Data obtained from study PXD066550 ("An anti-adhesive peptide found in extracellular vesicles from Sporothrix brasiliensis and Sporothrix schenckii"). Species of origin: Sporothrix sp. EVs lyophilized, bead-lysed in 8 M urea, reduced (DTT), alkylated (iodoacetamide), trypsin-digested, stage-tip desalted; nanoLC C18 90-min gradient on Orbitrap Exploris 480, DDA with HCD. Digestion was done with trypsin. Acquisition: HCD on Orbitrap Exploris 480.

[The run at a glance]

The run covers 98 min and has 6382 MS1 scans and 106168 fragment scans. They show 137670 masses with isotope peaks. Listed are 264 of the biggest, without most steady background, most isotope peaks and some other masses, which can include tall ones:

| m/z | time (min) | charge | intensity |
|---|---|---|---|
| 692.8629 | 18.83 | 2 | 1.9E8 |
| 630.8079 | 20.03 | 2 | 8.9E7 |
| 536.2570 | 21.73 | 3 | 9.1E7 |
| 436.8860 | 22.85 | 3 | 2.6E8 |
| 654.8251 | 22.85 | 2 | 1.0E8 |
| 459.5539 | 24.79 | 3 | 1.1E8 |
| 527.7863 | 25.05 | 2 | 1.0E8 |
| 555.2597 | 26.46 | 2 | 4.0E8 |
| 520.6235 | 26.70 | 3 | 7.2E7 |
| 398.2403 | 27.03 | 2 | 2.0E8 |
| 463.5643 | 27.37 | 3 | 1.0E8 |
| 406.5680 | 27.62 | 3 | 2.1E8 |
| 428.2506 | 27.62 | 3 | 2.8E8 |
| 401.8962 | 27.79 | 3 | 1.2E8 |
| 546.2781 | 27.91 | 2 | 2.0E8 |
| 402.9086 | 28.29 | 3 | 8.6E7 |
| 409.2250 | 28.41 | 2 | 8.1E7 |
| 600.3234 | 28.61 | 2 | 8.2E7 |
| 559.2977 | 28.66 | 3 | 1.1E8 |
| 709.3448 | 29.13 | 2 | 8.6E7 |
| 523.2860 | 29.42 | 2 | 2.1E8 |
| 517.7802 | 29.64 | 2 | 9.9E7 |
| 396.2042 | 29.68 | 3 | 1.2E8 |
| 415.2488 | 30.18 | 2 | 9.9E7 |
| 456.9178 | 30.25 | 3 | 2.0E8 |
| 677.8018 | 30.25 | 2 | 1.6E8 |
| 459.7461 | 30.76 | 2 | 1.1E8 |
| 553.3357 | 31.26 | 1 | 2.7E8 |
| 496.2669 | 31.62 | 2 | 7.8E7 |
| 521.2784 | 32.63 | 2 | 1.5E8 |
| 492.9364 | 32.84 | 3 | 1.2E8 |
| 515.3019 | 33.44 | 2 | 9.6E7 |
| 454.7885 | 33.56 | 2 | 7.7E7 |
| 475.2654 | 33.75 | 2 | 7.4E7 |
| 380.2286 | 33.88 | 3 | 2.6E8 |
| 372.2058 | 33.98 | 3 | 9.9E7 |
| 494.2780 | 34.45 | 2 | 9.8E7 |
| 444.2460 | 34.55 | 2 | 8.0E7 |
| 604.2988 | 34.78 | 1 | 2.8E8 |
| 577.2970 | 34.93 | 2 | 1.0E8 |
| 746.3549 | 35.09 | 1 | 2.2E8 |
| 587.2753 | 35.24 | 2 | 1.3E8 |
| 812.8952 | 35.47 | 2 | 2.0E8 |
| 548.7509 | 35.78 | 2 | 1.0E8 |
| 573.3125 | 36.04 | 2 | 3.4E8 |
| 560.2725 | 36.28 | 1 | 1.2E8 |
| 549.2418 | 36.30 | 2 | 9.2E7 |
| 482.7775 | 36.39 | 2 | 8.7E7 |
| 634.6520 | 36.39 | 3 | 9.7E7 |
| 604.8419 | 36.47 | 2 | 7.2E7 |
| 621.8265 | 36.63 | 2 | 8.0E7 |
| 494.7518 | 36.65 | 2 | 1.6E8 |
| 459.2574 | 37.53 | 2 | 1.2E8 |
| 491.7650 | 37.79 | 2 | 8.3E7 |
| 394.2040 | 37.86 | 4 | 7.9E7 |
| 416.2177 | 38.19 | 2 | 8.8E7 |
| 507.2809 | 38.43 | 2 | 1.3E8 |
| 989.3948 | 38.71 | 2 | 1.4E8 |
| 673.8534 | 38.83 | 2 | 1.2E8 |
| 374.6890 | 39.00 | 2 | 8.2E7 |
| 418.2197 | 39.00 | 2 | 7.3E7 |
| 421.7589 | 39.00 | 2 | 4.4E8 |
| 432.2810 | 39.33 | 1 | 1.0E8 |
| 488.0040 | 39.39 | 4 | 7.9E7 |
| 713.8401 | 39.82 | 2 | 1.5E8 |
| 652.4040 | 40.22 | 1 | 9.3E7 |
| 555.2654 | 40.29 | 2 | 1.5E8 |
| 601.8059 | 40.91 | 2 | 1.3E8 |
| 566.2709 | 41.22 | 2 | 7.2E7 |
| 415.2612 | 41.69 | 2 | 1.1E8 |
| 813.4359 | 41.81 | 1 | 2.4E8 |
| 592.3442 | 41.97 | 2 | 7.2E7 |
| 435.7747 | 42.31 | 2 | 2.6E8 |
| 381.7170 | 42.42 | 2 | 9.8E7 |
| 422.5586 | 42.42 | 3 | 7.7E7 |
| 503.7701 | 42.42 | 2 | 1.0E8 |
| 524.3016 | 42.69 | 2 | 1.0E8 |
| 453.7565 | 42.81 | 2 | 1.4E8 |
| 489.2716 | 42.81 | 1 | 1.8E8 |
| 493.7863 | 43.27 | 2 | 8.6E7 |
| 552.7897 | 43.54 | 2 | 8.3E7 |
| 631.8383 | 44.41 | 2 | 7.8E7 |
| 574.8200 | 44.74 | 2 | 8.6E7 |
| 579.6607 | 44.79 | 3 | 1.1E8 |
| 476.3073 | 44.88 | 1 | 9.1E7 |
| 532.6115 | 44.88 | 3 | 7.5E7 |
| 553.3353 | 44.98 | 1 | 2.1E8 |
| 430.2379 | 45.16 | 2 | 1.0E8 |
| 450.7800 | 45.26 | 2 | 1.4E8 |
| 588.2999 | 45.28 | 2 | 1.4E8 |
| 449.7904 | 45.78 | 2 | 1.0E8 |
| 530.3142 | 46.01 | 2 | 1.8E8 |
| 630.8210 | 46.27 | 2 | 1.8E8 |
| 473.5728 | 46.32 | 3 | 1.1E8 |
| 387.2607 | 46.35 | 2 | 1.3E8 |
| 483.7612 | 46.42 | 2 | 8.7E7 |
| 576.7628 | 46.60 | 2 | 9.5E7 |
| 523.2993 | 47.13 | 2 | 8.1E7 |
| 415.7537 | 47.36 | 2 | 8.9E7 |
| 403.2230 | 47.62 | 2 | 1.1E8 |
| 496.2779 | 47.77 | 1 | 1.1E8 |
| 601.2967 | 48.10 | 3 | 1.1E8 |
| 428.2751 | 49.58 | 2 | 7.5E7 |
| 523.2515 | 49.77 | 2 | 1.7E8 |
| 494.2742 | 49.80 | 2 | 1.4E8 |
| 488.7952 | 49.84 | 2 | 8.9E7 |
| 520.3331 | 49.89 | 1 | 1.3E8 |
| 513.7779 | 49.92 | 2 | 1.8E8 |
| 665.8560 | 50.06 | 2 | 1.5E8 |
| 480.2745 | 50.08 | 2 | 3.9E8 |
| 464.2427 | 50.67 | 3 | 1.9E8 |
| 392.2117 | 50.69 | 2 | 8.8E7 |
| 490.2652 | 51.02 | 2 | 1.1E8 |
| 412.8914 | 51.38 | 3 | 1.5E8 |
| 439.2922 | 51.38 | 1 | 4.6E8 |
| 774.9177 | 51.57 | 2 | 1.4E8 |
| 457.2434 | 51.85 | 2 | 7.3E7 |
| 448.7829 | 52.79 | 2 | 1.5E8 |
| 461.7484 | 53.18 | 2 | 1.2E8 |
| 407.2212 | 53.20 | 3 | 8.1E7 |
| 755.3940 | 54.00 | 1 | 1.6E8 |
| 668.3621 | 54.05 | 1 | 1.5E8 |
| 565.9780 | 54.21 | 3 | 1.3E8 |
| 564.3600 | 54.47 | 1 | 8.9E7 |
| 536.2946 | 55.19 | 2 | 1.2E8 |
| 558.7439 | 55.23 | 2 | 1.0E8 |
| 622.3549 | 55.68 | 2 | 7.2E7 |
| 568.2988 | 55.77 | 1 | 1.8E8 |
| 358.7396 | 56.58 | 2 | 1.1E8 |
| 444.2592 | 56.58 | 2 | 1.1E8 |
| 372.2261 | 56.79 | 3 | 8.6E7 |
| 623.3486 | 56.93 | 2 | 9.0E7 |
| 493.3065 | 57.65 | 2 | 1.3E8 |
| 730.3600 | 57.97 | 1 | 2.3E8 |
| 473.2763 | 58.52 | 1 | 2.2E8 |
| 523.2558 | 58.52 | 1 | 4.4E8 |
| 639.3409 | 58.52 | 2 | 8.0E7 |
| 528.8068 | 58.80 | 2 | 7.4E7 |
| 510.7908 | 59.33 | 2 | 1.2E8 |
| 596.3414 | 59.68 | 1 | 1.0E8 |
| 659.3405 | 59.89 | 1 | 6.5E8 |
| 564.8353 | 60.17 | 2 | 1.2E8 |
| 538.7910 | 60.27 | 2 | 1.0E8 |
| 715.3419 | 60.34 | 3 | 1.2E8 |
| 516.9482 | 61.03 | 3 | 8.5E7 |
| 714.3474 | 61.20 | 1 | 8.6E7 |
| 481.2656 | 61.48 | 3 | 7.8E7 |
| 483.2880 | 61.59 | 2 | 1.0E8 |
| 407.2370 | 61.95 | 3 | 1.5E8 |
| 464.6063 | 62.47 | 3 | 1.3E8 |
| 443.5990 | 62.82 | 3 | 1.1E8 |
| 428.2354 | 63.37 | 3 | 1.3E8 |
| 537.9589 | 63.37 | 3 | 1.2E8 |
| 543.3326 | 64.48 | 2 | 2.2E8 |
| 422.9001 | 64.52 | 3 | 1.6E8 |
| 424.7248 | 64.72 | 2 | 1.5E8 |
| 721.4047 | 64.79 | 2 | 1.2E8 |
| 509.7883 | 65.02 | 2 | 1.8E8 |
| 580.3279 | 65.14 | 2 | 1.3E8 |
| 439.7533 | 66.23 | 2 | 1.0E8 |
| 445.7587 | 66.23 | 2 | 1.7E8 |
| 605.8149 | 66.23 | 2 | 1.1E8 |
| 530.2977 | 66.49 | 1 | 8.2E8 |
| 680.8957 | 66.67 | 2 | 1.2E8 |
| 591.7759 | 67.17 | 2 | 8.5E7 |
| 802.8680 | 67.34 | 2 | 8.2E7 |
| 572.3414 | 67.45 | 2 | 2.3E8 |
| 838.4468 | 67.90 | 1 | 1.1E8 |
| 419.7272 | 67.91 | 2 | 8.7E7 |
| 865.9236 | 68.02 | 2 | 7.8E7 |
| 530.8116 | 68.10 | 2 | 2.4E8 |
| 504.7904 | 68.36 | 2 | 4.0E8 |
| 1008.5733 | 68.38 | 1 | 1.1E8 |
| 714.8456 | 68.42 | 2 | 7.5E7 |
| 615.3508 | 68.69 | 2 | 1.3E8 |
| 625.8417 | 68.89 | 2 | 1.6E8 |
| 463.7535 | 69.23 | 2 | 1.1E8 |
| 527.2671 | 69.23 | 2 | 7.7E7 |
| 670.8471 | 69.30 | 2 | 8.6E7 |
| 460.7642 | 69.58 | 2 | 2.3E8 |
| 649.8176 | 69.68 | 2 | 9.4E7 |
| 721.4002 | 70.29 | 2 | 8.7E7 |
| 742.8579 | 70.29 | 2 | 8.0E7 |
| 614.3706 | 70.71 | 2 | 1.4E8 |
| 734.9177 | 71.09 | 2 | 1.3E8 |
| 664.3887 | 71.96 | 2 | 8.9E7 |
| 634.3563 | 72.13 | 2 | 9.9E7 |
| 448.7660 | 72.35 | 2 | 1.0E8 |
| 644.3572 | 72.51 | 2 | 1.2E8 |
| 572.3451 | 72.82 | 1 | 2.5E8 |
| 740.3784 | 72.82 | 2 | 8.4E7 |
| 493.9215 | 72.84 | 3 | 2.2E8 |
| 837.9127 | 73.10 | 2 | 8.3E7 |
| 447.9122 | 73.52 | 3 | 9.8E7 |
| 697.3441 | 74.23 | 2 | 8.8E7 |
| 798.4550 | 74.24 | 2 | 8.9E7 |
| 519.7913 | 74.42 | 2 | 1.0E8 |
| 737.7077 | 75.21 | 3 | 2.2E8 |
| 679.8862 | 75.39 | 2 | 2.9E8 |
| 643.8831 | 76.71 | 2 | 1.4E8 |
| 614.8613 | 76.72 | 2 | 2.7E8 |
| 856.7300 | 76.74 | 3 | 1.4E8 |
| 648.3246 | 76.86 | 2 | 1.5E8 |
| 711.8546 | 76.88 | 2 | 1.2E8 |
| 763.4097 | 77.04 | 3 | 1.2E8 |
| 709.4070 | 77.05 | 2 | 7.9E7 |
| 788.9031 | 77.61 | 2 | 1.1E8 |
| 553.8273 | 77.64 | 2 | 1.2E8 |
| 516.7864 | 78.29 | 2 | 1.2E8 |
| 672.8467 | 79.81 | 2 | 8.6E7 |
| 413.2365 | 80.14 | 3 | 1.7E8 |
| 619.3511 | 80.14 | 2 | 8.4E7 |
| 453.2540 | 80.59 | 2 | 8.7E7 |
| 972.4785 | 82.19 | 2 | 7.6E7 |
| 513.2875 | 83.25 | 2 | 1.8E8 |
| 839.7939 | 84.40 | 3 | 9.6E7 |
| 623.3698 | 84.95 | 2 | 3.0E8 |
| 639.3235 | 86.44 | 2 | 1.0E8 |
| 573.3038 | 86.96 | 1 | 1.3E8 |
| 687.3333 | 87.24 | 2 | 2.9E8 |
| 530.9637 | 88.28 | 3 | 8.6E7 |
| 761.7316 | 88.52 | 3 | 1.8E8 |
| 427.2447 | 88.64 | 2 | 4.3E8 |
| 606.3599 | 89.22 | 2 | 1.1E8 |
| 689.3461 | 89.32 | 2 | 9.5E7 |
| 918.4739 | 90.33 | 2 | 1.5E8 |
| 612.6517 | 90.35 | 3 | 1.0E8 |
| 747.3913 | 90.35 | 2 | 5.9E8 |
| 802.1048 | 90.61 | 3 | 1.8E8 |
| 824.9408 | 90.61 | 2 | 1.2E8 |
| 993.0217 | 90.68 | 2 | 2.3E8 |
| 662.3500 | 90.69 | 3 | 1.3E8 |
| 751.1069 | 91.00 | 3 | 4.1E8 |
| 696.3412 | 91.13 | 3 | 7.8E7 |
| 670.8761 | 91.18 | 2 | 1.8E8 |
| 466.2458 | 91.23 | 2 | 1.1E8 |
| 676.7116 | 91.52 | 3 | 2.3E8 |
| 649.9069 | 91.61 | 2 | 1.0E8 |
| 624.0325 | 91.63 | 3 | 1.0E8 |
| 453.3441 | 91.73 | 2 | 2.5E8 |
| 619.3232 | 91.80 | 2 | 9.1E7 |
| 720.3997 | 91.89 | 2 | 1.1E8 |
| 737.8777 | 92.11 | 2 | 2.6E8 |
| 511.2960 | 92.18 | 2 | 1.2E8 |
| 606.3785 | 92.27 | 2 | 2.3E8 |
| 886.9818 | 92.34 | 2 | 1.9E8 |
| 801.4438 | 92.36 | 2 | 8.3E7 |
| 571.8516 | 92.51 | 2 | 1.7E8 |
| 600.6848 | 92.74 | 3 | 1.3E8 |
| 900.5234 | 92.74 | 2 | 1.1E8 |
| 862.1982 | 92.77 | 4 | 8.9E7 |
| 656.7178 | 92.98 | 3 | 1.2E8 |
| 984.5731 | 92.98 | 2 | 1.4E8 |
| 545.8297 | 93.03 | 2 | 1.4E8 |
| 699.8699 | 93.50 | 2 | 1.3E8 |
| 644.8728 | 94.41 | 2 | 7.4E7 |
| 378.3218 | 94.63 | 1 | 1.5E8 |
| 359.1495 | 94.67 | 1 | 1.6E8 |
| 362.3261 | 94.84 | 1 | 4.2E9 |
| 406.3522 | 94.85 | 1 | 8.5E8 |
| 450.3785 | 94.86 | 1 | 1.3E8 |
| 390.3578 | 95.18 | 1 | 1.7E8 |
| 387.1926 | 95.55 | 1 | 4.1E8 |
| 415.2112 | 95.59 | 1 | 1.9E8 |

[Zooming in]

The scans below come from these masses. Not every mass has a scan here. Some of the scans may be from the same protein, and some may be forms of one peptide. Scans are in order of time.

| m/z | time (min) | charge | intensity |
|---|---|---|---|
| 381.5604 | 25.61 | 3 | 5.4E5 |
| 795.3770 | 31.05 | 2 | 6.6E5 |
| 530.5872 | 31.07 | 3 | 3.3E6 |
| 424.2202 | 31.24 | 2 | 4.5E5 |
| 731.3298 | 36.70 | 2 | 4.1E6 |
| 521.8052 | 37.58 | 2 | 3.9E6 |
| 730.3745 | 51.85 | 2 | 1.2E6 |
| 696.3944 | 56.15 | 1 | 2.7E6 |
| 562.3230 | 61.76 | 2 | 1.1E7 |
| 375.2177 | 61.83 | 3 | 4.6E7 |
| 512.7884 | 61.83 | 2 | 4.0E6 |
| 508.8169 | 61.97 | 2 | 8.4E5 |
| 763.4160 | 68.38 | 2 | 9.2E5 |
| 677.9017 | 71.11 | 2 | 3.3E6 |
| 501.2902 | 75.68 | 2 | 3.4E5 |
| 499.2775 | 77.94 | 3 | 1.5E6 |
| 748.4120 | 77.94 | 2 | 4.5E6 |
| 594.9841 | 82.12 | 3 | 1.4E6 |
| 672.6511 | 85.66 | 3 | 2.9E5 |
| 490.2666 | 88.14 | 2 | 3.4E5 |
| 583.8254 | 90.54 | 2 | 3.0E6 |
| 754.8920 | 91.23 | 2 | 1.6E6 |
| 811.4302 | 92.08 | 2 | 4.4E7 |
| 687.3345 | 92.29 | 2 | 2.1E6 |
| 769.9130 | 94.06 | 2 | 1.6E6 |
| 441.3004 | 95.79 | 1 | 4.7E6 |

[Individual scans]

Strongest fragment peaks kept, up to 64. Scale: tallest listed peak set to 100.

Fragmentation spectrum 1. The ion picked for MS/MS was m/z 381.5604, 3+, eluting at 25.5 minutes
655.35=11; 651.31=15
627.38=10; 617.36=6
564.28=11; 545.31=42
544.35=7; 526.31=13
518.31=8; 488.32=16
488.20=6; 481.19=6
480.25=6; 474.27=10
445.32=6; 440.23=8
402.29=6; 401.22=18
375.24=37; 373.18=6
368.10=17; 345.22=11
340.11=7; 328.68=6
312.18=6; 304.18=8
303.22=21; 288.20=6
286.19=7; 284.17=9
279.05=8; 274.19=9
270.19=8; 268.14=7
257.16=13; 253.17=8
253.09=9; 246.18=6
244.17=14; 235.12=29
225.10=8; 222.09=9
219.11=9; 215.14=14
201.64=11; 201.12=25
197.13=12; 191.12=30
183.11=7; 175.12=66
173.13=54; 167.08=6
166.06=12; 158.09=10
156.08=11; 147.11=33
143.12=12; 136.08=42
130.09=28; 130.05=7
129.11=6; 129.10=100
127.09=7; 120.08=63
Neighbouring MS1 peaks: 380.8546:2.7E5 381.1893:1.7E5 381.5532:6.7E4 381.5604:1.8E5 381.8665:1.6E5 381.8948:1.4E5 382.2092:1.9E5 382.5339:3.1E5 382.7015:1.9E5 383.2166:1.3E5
Assignments:
b(2)-NH3++: 127.09
immonium R: 129.11
y(1)-NH3: 158.09
y(1): 175.12
b(3)-NH3++: 191.12
b(2)-NH3: 253.17
y(2)-NH3: 257.16
b(2): 270.19
y(2): 274.19
y(3): 375.24
y(4): 488.32
b(4): 526.31
y(5): 617.36
b(5): 655.35
Peptide: LRQQELTVR
Probability correct: 99%
Lower-ranked matches: n/a

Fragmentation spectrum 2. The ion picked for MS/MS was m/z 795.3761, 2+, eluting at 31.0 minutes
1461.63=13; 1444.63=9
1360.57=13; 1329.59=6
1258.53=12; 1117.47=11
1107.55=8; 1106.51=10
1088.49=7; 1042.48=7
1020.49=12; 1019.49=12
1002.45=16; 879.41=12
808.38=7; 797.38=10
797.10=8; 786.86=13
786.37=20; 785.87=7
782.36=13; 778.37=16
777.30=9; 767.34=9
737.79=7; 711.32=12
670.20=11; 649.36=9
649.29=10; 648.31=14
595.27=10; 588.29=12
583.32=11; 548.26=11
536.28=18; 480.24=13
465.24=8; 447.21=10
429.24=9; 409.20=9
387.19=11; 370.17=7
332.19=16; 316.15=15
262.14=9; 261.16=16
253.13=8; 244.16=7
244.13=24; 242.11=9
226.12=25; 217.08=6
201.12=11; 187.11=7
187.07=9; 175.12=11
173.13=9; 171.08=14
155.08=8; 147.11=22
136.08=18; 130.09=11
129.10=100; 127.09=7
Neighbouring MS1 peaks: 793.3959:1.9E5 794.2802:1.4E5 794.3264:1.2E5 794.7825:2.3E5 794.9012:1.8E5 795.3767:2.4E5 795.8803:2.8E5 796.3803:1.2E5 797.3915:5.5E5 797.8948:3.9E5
Assignments:
y(1)-H2O: 129.10
y(1)-NH3: 130.09
immonium Y: 136.08
y(1): 147.11
y(2)-NH3: 244.13
y(2): 261.16
y(3): 332.19
y(4): 447.21
y(5): 548.26
b(6): 588.29
y(6): 711.32
y(7): 782.36
precursor-H2O++: 786.37
precursor-NH3++: 786.86
b(8): 808.38
b(9): 879.41
y(9): 1002.45
b(10): 1042.48
y(10): 1117.47
b(12): 1258.53
b(13): 1329.59
y(13): 1360.57
y(14)-NH3: 1444.63
y(14): 1461.63
Peptide: KTGSVDGYAYTDANK
Probability correct: 99%
Lower-ranked matches: n/a

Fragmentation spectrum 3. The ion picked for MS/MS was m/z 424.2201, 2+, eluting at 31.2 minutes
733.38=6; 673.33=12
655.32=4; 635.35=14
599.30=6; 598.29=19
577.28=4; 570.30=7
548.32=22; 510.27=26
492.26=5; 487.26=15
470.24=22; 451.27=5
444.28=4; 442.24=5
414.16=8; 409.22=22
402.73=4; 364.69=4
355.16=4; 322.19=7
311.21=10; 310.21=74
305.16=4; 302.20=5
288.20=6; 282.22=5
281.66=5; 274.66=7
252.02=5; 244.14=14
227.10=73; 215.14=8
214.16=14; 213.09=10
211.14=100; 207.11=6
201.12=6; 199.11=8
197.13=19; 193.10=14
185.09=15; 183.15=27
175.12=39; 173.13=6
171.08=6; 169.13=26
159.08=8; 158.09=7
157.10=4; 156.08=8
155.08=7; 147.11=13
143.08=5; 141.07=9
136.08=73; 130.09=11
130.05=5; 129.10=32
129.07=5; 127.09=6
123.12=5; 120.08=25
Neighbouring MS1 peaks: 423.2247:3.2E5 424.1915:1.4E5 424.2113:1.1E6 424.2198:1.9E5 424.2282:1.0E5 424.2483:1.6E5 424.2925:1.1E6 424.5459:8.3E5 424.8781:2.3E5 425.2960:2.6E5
Assignments:
immonium Y: 136.08
y(1)-NH3: 158.09
y(1): 175.12
a(2): 185.09
b(2): 213.09
y(4)++: 274.66
y(2): 288.20
y(3): 451.27
y(4): 548.32
y(5): 635.35
Peptide: DPSPYLR
Probability correct: 98%
Lower-ranked matches: n/a

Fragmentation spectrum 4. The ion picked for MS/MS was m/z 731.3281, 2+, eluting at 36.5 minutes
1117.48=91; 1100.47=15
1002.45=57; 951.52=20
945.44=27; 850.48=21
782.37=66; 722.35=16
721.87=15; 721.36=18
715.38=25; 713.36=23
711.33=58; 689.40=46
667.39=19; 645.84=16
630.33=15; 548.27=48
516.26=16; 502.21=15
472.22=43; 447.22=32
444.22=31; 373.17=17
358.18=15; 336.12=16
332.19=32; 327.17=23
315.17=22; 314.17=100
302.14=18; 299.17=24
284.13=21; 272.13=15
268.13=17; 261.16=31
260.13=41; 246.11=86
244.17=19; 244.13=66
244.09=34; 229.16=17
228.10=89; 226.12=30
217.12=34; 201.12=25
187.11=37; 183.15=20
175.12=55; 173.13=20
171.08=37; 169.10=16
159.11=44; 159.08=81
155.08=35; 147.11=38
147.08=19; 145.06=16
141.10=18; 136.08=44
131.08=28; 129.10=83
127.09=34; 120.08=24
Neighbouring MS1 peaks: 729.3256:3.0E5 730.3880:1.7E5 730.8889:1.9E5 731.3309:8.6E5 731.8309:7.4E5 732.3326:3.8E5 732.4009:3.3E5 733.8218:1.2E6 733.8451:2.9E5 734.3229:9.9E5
Against scan 2, the neutral mass is about 128.10 Da lighter. Shared peaks include that scan's y(2), y(3), y(4), y(5), y(6), y(7), y(9) and y(10).
Assignments:
y(1)-H2O: 129.10
a(2): 131.08
immonium Y: 136.08
int GS: 145.06
y(1): 147.11
b(2): 159.08
int SV-CO: 159.11
int SV-H2O: 169.10
int SV: 187.11
b(3)-H2O: 228.10
y(2)-NH3: 244.13
b(3): 246.11
y(2): 261.16
int VDG: 272.13
int SVD-H2O: 284.13
int SVD: 302.14
y(3)-NH3: 315.17
b(4)-H2O: 327.17
y(3): 332.19
int DGY: 336.12
y(4): 447.22
y(5): 548.27
y(6): 711.33
y(7): 782.37
y(8): 945.44
y(9): 1002.45
y(10): 1117.48
Peptide: TGSVDGYAYTDANK
Probability correct: 99%
Lower-ranked matches: n/a

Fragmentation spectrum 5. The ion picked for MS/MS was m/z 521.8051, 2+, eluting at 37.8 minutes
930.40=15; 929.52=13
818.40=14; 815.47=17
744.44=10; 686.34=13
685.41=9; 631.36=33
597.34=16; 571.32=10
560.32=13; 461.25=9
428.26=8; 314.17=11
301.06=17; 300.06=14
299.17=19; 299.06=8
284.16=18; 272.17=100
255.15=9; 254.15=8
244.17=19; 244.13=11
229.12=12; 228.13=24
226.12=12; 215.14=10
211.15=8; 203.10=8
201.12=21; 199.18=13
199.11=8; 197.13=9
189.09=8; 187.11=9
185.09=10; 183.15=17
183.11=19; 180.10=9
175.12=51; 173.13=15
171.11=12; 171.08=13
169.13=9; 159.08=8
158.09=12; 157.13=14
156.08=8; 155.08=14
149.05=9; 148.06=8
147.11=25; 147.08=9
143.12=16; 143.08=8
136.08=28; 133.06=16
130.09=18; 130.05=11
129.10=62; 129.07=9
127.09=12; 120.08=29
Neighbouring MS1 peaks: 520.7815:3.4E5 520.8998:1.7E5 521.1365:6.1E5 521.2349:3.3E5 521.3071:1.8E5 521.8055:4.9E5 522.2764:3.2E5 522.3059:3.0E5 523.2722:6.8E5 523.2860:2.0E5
Assignments:
y(1)-NH3: 158.09
y(1): 175.12
b(2): 228.13
b(3): 299.17
y(4): 461.25
y(5): 560.32
y(6): 631.36
y(7): 744.44
y(8): 815.47
y(9): 929.52
Peptide: INALAVSAQR
Probability correct: 98%
Lower-ranked matches: n/a

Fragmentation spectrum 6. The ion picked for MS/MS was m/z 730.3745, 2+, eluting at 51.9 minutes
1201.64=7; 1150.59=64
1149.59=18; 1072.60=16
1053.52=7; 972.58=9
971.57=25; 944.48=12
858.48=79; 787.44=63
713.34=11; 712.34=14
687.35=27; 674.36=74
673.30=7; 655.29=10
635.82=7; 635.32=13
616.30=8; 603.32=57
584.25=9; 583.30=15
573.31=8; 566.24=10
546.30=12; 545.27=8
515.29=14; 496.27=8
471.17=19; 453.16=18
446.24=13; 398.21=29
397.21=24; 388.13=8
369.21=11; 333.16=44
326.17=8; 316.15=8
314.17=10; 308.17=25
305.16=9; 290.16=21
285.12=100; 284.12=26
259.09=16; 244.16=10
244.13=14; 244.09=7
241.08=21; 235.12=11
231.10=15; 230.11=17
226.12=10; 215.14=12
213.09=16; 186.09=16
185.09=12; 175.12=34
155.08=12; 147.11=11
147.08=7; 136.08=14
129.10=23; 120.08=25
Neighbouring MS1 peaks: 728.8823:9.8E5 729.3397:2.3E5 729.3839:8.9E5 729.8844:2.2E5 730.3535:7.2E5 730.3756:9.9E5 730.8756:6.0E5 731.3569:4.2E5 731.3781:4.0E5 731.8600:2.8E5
Assignments:
y(1): 175.12
int AGG: 186.09
int GSV-H2O: 226.12
a(2): 231.10
b(2)-H2O: 241.08
int GSV: 244.13
b(2): 259.09
b(3): 388.13
b(4)-H2O: 471.17
y(6): 546.30
b(5)-H2O: 584.25
y(7): 603.32
b(6)-H2O: 655.29
b(6): 673.30
y(8): 674.36
y(9): 787.44
y(10): 858.48
y(11): 971.57
y(12): 1072.60
y(13): 1201.64
Peptide: EEETLALAGGAGSVR
Probability correct: 99%
Lower-ranked matches: n/a

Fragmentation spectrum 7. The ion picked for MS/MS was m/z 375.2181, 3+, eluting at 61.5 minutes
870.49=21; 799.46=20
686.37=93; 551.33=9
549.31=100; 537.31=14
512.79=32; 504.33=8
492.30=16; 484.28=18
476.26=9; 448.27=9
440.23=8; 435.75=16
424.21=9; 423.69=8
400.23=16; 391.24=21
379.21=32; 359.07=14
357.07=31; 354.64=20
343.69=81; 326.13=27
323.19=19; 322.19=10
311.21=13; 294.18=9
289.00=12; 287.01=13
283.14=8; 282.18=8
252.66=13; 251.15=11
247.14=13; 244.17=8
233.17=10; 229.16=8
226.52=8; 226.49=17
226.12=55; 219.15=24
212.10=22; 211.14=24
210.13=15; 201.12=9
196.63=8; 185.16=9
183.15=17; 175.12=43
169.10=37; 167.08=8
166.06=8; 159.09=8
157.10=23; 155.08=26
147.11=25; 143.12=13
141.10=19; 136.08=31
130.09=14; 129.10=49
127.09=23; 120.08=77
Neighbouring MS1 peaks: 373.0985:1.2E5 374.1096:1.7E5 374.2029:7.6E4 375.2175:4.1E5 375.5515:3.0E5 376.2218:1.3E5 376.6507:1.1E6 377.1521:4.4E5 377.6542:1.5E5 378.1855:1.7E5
Assignments:
immonium F: 120.08
int GP-CO: 127.09
a(2): 129.10
int PA-CO: 141.10
int GP: 155.08
b(2): 157.10
int PA: 169.10
y(1): 175.12
int GPA: 226.12
int LH: 251.15
int PAL: 282.18
int ALH: 322.19
y(9)+++: 323.19
y(6)++: 343.69
y(3): 379.21
y(7)++: 400.23
y(8)++: 435.75
int PALHG: 476.26
y(9)++: 484.28
y(4): 492.30
y(10)++: 512.79
y(5): 549.31
y(6): 686.37
y(7): 799.46
y(8): 870.49
Peptide: VGPALHGLFGR
Probability correct: 99%
Lower-ranked matches: n/a

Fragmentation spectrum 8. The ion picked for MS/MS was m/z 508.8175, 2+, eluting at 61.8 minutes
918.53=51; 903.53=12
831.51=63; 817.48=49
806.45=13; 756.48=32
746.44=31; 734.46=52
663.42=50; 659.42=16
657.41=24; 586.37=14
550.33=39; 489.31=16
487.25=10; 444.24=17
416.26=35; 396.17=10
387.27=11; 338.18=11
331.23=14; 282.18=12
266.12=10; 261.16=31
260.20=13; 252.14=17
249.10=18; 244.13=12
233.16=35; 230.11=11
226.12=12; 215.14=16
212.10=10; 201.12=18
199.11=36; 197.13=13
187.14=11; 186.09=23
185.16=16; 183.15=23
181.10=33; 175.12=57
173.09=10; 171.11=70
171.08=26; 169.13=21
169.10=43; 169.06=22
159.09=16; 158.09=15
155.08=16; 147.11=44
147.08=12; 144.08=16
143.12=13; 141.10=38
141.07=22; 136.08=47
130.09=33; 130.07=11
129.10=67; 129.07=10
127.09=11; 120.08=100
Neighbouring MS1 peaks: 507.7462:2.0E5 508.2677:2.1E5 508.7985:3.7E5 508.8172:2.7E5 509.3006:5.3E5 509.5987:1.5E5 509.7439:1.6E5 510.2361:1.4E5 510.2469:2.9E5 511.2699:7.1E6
Assignments:
immonium F: 120.08
y(1)-NH3: 158.09
y(1): 175.12
a(2): 233.16
b(2): 261.16
y(4): 416.26
y(6): 586.37
y(7): 657.41
y(8): 756.48
y(9): 903.53
Peptide: IFVAAVGIAR
Probability correct: 90%
Lower-ranked matches: n/a

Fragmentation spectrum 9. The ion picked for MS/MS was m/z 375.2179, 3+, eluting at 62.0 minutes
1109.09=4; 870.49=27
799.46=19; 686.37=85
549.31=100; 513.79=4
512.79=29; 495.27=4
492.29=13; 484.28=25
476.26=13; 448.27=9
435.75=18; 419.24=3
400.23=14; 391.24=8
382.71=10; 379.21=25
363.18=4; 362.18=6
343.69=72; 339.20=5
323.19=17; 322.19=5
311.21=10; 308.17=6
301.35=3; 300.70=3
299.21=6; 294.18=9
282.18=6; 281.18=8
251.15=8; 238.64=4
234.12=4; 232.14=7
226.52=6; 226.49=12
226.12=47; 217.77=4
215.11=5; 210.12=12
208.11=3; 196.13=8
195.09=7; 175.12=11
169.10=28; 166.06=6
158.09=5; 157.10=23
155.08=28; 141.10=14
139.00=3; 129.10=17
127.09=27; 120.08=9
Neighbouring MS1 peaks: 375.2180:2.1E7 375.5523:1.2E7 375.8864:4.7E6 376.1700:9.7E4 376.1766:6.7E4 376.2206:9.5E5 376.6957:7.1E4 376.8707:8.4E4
The same precursor as scan 7. The peaks in common include that scan's y(6)++, y(7), y(7)++, y(8), y(8)++, y(9)++, y(9)+++ and y(10)++.
Assignments:
immonium F: 120.08
int GP-CO: 127.09
a(2): 129.10
int PA-CO: 141.10
int GP: 155.08
b(2): 157.10
y(1)-NH3: 158.09
int PA: 169.10
y(1): 175.12
int HG: 195.09
y(2)-NH3: 215.11
int GPA: 226.12
y(2): 232.14
int LH: 251.15
int PAL: 282.18
int LHG: 308.17
int ALH: 322.19
y(9)+++: 323.19
int GPAL: 339.20
y(6)++: 343.69
y(3)-NH3: 362.18
y(3): 379.21
y(7)++: 400.23
int PALH: 419.24
y(8)++: 435.75
int PALHG: 476.26
y(9)++: 484.28
y(4): 492.29
y(10)++: 512.79
y(5): 549.31
y(6): 686.37
y(7): 799.46
y(8): 870.49
Peptide: VGPALHGLFGR
Probability correct: 99%
Lower-ranked matches: n/a

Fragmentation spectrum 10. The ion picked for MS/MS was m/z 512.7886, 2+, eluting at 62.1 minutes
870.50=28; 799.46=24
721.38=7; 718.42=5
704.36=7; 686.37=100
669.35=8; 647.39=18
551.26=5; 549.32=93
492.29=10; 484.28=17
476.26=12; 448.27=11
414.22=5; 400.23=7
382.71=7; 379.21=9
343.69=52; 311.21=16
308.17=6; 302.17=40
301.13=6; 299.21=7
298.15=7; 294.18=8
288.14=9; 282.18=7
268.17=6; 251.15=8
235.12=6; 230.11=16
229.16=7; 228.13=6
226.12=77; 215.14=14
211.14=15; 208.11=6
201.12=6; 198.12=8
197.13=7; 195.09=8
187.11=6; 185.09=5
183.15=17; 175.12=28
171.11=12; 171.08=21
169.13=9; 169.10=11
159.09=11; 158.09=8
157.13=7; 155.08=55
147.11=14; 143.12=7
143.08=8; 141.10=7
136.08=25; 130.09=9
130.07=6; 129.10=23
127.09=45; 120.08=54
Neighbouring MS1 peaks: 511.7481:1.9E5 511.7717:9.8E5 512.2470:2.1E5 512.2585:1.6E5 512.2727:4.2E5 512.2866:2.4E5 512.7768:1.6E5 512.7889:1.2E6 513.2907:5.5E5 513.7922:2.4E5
Compared with scan 9, the neutral mass is about 99.07 Da lighter. The two peak together, so the shorter may have broken off the longer in the ion source. Shared peaks include that scan's y(4), y(5), y(6), y(6)++, y(7), y(7)++, y(8) and y(9)++.
Assignments:
immonium F: 120.08
a(2): 127.09
int PA-CO: 141.10
int GL-CO: 143.12
b(2): 155.08
y(1)-NH3: 158.09
int PA: 169.10
int GL: 171.11
y(1): 175.12
int HG: 195.09
a(3): 198.12
b(3)-H2O: 208.11
b(3): 226.12
int LH: 251.15
int PAL: 282.18
int LHG: 308.17
y(6)++: 343.69
y(3): 379.21
y(7)++: 400.23
a(5): 448.27
b(5): 476.26
y(9)++: 484.28
y(4): 492.29
y(5): 549.32
y(6)-NH3: 669.35
y(6): 686.37
y(7): 799.46
y(8): 870.50
Peptide: GPALHGLFGR
Probability correct: 99%
Lower-ranked matches: n/a

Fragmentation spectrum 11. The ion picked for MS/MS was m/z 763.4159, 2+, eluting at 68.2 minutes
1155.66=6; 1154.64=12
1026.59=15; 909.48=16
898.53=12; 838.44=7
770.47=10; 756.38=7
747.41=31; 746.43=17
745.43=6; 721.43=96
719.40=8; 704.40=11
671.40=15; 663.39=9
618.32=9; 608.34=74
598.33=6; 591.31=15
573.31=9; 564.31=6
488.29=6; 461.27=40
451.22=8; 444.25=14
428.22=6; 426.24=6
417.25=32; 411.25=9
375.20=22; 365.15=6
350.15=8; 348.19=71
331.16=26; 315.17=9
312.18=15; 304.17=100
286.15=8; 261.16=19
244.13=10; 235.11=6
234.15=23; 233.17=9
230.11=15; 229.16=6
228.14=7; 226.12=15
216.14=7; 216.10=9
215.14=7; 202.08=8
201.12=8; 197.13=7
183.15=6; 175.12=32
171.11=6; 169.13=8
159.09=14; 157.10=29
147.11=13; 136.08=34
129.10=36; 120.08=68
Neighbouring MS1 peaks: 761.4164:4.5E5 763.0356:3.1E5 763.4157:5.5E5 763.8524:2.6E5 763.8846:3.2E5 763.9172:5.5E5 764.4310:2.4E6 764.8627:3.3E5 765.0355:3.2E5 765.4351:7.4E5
Assignments:
immonium F: 120.08
a(1): 129.10
b(1): 157.10
y(1): 175.12
a(2): 216.14
b(2)-H2O: 226.12
b(2): 244.13
y(2): 312.18
int QVF: 375.20
y(3): 411.25
int QVFL: 488.29
y(5): 671.40
y(6): 770.47
y(7): 898.53
y(8): 1026.59
y(9): 1154.64
Peptide: [Carbamyl]-LSQQQQVFLVHR
Probability correct: 85%
Lower-ranked matches: another sequence or form (15%)

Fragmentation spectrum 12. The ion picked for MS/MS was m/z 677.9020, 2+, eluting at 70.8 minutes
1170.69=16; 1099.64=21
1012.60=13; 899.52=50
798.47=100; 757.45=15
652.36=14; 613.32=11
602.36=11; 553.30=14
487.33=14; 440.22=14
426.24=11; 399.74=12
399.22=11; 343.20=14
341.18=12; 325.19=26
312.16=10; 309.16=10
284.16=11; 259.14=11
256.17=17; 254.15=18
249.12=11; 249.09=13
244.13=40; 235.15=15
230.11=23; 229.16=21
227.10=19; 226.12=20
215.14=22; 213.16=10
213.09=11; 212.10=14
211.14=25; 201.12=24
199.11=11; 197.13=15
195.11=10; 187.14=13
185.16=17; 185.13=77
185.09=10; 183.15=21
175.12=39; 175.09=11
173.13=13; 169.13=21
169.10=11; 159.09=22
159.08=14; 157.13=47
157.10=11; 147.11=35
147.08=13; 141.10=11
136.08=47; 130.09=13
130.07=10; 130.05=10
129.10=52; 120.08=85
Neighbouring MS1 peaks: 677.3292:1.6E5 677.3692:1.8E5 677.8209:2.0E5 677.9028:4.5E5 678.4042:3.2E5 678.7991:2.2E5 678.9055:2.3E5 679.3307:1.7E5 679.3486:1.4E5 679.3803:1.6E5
Assignments:
y(1)-H2O: 129.10
y(1)-NH3: 130.09
y(1): 147.11
a(2): 157.13
b(2): 185.13
int AAS-H2O: 212.10
y(2)-NH3: 229.16
int AAS: 230.11
b(3): 256.17
int PVD: 312.16
b(4)-H2O: 325.19
b(4): 343.20
int SLTP: 399.22
y(7)++: 399.74
int PVDQ: 440.22
y(4): 487.33
int PVDQL: 553.30
y(5): 602.36
int PVDQLV: 652.36
y(7): 798.47
y(8): 899.52
y(9): 1012.60
y(10): 1099.64
y(11): 1170.69
Peptide: LAASLTPVDQLVK
Probability correct: 99%
Lower-ranked matches: n/a

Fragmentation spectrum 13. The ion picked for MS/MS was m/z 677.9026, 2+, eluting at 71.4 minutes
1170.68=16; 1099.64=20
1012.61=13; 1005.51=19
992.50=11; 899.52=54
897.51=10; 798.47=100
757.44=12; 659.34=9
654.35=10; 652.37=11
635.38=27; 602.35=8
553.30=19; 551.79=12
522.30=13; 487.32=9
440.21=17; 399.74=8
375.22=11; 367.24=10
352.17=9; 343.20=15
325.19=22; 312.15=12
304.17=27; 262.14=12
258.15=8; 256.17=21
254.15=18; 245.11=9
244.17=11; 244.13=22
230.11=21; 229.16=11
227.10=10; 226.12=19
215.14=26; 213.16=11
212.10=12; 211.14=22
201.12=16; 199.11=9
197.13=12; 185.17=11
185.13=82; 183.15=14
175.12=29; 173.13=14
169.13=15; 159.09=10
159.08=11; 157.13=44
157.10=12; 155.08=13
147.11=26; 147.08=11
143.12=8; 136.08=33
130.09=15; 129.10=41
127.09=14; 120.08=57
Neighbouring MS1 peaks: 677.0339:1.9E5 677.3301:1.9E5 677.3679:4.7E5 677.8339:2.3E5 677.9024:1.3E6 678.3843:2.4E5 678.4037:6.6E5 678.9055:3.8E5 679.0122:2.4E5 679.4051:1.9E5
Same precursor as scan 12. The peaks in common include scan 12's y(4), y(5), y(7), y(7)++, y(8), y(9), y(10) and y(11).
Assignments:
y(1)-H2O: 129.10
y(1)-NH3: 130.09
y(1): 147.11
a(2): 157.13
b(2): 185.13
int AAS-H2O: 212.10
y(2)-NH3: 229.16
int AAS: 230.11
b(3): 256.17
int PVD: 312.15
b(4)-H2O: 325.19
b(4): 343.20
y(7)++: 399.74
int PVDQ: 440.21
y(4): 487.32
int PVDQL: 553.30
y(5): 602.35
int PVDQLV: 652.37
y(7): 798.47
y(8): 899.52
y(9): 1012.61
y(10): 1099.64
y(11): 1170.68
Peptide: LAASLTPVDQLVK
Probability correct: 99%
Lower-ranked matches: n/a

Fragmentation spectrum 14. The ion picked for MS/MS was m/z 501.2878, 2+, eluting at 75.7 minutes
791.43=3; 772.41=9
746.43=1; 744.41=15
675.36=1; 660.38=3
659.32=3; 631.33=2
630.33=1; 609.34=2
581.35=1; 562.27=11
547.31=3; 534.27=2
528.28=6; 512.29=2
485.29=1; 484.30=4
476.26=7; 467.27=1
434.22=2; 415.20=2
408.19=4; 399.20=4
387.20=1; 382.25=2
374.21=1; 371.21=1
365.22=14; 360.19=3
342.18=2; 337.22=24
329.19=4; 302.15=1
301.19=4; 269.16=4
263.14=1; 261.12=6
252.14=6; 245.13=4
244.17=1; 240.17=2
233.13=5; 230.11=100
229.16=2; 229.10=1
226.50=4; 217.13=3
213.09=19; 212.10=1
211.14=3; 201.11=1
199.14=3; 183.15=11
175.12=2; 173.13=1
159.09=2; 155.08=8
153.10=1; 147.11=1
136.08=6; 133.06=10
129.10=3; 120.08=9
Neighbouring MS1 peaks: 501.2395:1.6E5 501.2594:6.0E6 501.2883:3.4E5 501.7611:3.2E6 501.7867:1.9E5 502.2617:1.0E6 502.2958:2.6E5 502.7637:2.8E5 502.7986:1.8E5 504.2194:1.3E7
Assignments:
y(1): 175.12
a(2): 183.15
b(2): 211.14
b(3): 342.18
y(4): 434.22
y(5): 547.31
y(6): 660.38
y(7): 791.43
Peptide: LPMLIGMAR
Probability correct: 60%
Lower-ranked matches: another sequence or form (40%)

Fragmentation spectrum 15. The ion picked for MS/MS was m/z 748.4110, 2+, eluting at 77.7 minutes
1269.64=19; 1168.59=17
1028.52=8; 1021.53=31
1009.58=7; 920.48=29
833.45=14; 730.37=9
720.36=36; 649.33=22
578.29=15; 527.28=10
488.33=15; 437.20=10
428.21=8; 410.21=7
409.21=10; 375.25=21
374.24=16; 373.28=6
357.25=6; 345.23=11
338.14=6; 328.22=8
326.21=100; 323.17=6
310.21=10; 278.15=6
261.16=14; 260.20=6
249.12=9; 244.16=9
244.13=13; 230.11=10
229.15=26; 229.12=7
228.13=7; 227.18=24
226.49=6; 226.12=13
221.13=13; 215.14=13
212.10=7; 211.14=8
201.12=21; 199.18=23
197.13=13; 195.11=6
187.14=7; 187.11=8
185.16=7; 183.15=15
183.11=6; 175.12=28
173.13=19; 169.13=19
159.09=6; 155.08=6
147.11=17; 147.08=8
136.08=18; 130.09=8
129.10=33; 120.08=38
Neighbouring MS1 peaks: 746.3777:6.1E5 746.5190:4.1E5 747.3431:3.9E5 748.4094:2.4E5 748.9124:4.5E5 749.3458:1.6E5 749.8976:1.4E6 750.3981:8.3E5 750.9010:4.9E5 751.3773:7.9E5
Assignments:
immonium F: 120.08
y(1): 175.12
a(2): 199.18
int AAS-H2O: 212.10
b(2): 227.18
int AAS: 230.11
b(3)-H2O: 310.21
b(3): 328.22
int TFTS: 437.20
y(5): 578.29
y(6): 649.33
y(7): 720.36
y(8): 833.45
y(9): 920.48
y(10): 1021.53
y(11): 1168.59
y(12): 1269.64
Peptide: LLTFTSLAASTQSR
Probability correct: 99%
Lower-ranked matches: n/a

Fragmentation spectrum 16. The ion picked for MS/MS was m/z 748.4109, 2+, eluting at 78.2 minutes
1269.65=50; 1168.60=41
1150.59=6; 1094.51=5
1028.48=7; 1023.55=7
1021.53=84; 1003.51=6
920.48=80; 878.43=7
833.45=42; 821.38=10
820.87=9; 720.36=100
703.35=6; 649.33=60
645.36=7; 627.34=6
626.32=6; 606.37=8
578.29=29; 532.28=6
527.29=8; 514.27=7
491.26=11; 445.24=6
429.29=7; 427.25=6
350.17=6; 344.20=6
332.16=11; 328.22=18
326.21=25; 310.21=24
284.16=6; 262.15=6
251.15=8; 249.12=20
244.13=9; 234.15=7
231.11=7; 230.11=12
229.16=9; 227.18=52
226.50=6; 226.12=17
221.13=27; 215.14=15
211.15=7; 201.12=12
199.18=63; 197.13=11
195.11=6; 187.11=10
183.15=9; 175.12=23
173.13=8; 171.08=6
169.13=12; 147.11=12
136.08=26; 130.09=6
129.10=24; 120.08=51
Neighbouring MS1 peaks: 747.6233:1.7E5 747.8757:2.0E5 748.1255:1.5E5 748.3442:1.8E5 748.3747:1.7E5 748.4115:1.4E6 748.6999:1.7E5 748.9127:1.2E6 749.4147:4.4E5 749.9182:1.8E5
Same precursor as scan 15. Recurring here: that scan's y(5), y(6), y(7), y(8), y(9), y(10), y(11) and y(12).
Assignments:
immonium F: 120.08
int SL-CO: 173.13
y(1): 175.12
int LT-H2O: 197.13
a(2): 199.18
int SL: 201.12
int LT: 215.14
int TF-CO: 221.13
b(2): 227.18
int TQ: 230.11
int TF-H2O: 231.11
int TF: 249.12
y(2): 262.15
b(3)-H2O: 310.21
b(3): 328.22
int TFT-H2O: 332.16
int TFT: 350.17
y(4): 491.26
y(5): 578.29
y(12)-H2O++: 626.32
b(6)-H2O: 645.36
y(6): 649.33
y(7): 720.36
y(8): 833.45
y(9): 920.48
y(10)-H2O: 1003.51
y(10): 1021.53
y(11)-H2O: 1150.59
y(11): 1168.60
y(12): 1269.65
Peptide: LLTFTSLAASTQSR
Probability correct: 99%
Lower-ranked matches: n/a

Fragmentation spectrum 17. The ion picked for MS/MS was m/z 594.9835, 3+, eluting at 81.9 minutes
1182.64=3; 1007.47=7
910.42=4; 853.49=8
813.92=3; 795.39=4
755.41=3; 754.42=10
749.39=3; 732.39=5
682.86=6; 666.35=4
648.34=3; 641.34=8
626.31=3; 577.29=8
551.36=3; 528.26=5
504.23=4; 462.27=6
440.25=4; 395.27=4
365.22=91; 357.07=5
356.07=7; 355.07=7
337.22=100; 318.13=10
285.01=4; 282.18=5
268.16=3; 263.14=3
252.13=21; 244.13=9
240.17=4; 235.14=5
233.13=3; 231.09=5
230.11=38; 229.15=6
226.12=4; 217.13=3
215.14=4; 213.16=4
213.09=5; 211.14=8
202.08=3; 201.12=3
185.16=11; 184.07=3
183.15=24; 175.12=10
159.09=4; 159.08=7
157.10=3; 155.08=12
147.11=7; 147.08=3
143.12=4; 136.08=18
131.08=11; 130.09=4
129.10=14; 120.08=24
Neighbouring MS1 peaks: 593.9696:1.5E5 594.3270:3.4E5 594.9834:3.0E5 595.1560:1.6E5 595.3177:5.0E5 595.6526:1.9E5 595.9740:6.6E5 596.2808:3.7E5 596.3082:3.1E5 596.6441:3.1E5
Assignments:
a(2): 131.08
b(2): 159.08
y(1): 175.12
y(4): 528.26
y(5): 641.34
y(6): 754.42
y(7): 853.49
y(10): 1182.64
Peptide: SANSAGLTDIVLLSEHR
Probability correct: 90%
Lower-ranked matches: n/a

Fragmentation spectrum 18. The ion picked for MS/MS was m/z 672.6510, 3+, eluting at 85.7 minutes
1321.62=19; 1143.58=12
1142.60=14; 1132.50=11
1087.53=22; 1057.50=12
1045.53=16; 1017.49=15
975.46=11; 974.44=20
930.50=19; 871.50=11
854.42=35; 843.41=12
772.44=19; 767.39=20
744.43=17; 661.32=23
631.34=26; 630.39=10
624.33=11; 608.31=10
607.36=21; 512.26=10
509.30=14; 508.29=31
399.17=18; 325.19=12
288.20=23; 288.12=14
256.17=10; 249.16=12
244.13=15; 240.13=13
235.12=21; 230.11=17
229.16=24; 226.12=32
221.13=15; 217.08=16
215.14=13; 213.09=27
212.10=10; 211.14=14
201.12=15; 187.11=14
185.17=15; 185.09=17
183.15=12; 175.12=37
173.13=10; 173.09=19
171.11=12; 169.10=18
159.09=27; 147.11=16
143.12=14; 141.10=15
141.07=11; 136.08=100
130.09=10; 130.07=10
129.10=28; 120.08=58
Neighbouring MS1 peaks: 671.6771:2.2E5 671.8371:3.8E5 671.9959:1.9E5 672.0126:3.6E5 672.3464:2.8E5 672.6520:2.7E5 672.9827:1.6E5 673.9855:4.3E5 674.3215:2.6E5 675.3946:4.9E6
Assignments:
immonium F: 120.08
immonium Y: 136.08
y(1): 175.12
b(3)-H2O: 226.12
b(3): 244.13
int SEA: 288.12
y(11)++: 661.32
y(7): 843.41
y(8): 974.44
y(9): 1087.53
y(11): 1321.62
Peptide: GSVSEAYPHLMFEGFTSR as its M+1 isotope
Probability correct: 75%
Lower-ranked matches: another sequence or form (25%)

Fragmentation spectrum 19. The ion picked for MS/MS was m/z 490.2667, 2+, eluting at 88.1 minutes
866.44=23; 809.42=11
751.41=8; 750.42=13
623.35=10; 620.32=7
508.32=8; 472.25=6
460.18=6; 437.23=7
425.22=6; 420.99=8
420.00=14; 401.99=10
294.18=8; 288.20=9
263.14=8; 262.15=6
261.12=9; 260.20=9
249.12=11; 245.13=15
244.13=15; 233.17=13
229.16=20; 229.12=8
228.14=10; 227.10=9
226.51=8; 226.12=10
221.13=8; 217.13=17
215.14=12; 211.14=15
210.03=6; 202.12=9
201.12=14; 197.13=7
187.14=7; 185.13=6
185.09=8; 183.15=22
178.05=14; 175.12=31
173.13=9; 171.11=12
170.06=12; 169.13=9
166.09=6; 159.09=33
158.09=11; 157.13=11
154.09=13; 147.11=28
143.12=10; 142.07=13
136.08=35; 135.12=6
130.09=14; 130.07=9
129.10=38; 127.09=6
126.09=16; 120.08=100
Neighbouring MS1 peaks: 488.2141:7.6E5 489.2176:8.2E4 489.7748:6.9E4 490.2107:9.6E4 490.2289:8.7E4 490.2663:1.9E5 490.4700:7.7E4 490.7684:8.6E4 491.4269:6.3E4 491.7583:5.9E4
Assignments:
immonium F: 120.08
y(1)-H2O: 129.10
y(1)-NH3: 130.09
a(2): 143.12
y(1): 147.11
immonium W: 159.09
b(2): 171.11
y(2): 260.20
int GWDT: 460.18
y(4): 508.32
y(5): 623.35
y(6): 809.42
y(7): 866.44
Peptide: LGWDTFLK
Probability correct: 95%
Lower-ranked matches: n/a

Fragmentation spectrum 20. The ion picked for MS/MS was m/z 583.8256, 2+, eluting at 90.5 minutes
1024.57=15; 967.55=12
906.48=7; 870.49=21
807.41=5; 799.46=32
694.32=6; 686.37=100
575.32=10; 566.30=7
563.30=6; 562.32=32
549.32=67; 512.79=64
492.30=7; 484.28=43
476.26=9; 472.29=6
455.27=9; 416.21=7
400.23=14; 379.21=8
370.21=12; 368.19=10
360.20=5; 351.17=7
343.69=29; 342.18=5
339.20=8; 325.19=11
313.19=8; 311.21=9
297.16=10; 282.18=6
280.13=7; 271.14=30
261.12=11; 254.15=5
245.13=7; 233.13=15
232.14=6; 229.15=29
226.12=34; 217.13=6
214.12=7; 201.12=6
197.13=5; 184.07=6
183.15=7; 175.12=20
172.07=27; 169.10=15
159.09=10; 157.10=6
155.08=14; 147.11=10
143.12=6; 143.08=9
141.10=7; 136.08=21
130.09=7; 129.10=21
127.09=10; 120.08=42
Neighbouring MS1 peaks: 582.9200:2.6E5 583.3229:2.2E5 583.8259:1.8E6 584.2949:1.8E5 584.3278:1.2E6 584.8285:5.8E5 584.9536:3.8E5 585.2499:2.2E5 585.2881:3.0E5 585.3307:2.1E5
Relative to scan 7, the neutral mass is about 43.00 Da heavier. Shared peaks include scan 7's y(5), y(6), y(6)++, y(7), y(7)++, y(8), y(9)++ and y(10)++.
Assignments:
immonium F: 120.08
int GP-CO: 127.09
int PA-CO: 141.10
b(1): 143.08
int GP: 155.08
int PA: 169.10
y(1): 175.12
int GPA: 226.12
y(2): 232.14
int PAL: 282.18
b(3): 297.16
int GPAL: 339.20
y(6)++: 343.69
b(4): 368.19
y(3): 379.21
y(7)++: 400.23
int PALHG: 476.26
y(9)++: 484.28
y(4): 492.30
y(10)++: 512.79
y(5): 549.32
y(6): 686.37
y(7): 799.46
y(8): 870.49
y(9): 967.55
y(10): 1024.57
Peptide: [Carbamyl]-VGPALHGLFGR
Probability correct: 90%
Lower-ranked matches: n/a

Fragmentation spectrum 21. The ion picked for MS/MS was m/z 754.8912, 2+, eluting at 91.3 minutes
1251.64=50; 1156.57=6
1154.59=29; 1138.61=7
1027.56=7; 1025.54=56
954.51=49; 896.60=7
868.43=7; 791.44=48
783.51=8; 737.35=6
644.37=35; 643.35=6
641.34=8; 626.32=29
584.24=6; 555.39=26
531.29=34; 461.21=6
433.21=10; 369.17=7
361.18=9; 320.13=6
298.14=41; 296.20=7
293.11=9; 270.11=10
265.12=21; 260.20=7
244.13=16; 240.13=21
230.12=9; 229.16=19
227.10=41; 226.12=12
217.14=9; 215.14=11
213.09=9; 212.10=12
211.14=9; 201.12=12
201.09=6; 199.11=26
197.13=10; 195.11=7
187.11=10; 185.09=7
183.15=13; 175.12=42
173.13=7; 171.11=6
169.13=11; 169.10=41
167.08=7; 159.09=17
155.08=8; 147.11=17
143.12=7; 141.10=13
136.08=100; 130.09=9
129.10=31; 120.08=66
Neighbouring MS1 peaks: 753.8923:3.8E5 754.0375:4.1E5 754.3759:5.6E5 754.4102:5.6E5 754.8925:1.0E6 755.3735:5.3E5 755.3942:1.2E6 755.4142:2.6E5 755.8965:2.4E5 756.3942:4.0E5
Assignments:
immonium F: 120.08
immonium Y: 136.08
int LG-CO: 143.12
b(2)-H2O: 169.10
int LG: 171.11
y(1): 175.12
b(2): 187.11
int PE-CO: 199.11
int EA: 201.09
int PE: 227.10
b(3)-H2O: 240.13
int APE: 298.14
y(3): 361.18
int APEA: 369.17
int PEAY: 461.21
y(5): 531.29
y(11)++: 626.32
y(6): 644.37
y(7): 791.44
y(8): 954.51
y(9): 1025.54
y(10): 1154.59
y(11): 1251.64
Peptide: VSAPEAYFLGIADR
Probability correct: 99%
Lower-ranked matches: n/a

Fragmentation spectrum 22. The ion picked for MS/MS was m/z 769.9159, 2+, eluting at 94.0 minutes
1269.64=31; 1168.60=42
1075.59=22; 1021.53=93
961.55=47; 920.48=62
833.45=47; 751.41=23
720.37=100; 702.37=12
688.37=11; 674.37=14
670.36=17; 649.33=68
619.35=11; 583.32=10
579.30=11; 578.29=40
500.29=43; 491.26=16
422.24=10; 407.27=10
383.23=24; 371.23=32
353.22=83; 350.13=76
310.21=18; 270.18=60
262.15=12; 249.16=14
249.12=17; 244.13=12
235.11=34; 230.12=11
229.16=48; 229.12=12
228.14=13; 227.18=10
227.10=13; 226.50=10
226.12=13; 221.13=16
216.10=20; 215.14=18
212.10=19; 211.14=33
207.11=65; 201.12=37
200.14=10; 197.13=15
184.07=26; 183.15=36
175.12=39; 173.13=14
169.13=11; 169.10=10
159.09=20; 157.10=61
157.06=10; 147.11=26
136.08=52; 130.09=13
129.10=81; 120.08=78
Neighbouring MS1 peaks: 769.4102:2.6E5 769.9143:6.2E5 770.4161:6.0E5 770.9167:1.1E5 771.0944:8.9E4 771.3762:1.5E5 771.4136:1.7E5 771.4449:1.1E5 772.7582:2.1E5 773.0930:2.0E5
Relative to scan 15, this peptide measures about 43.01 Da heavier. Recurring here: that scan's y(5), y(6), y(7), y(8), y(9), y(10), y(11) and y(12). Moved by the same mass: that scan's b(2) to 270.18, b(3) to 371.23.
Assignments:
immonium F: 120.08
a(1): 129.10
b(1): 157.10
int SL-CO: 173.13
y(1): 175.12
int LT-H2O: 197.13
int SL: 201.12
int TQ-H2O: 212.10
int LT: 215.14
int QS: 216.10
int TF-CO: 221.13
int TQ: 230.12
int TF: 249.12
y(2): 262.15
b(2): 270.18
b(3)-H2O: 353.22
b(3): 371.23
y(4): 491.26
b(4)-H2O: 500.29
y(5): 578.29
b(5): 619.35
y(6): 649.33
b(6)-H2O: 688.37
y(7): 720.37
y(8): 833.45
y(9): 920.48
y(10): 1021.53
y(11): 1168.60
y(12): 1269.64
Peptide: [Carbamyl]-LLTFTSLAASTQSR
Probability correct: 90%
Lower-ranked matches: n/a

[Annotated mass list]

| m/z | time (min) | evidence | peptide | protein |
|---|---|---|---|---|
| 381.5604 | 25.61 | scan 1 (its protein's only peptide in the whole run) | LRQQELTVR | DBP5 (rests on one peptide) |
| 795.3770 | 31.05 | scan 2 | KTGSVDGYAYTDANK | CYC1 |
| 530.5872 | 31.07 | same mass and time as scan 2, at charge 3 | KTGSVDGYAYTDANK | CYC1 |
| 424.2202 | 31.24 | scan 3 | DPSPYLR | Eukaryotic translation initiation factor 3 subunit M (A0ABP0BSE2) |
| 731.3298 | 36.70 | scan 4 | TGSVDGYAYTDANK | CYC1 |
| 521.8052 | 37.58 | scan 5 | INALAVSAQR | a variant or close relative of srp72 |
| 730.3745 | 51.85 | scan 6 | EEETLALAGGAGSVR | srp72 |
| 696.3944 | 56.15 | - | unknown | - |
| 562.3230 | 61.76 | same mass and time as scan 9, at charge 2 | VGPALHGLFGR | CYC1 |
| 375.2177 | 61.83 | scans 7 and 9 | VGPALHGLFGR | CYC1 |
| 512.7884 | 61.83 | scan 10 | GPALHGLFGR | CYC1 |
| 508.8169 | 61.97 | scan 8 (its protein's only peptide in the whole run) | IFVAAVGIAR | Translation initiation factor eIF2B subunit delta (A0ABP0BHX8) (rests on one peptide) |
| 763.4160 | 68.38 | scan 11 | [Carbamyl]-LSQQQQVFLVHR | Eukaryotic translation initiation factor 3 subunit M (A0ABP0BSE2) |
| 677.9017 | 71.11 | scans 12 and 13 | LAASLTPVDQLVK | srp72 |
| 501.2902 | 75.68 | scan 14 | LPMLIGMAR (uncertain) | Methylglutaconyl-CoA hydratase (A0ABP0BF82), if the peptide is right |
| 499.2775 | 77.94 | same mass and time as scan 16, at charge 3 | LLTFTSLAASTQSR | Eukaryotic translation initiation factor 3 subunit M (A0ABP0BSE2) |
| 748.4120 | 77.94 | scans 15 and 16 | LLTFTSLAASTQSR | Eukaryotic translation initiation factor 3 subunit M (A0ABP0BSE2) |
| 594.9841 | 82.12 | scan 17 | SANSAGLTDIVLLSEHR | IMP4 |
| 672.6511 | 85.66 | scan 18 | GSVSEAYPHLMFEGFTSR as its M+1 isotope (uncertain) | IMP4, if the peptide is right |
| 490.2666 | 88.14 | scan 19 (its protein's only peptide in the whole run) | LGWDTFLK | TUS1 (rests on one peptide) |
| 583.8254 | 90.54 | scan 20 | [Carbamyl]-VGPALHGLFGR | CYC1 |
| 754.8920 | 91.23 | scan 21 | VSAPEAYFLGIADR | Methylglutaconyl-CoA hydratase (A0ABP0BF82) |
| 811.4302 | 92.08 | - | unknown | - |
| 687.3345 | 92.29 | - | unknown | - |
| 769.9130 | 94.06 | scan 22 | [Carbamyl]-LLTFTSLAASTQSR | Eukaryotic translation initiation factor 3 subunit M (A0ABP0BSE2) |
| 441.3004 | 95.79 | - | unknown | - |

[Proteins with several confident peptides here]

- Scans 2, 4, 7, 9, 10 and 20: 4 peptides of Iso-1-cytochrome c (CYC1, A0ABP0C628, Sporothrix eucalyptigena). These scans cover residues 33-58 of its 108 residues.
- Scans 3, 11, 15, 16 and 22: 3 peptides of Eukaryotic translation initiation factor 3 subunit M (SEUCBS140593_004783, A0ABP0BSE2, Sporothrix eucalyptigena). These scans cover residues 92-98, 305-318 and 353-364 of its 454 residues.
- Scans 5, 6, 12 and 13: 3 peptides of Signal recognition particle subunit SRP72 (srp72, A0ABP0AYP4, Sporothrix eucalyptigena) or of its close relatives.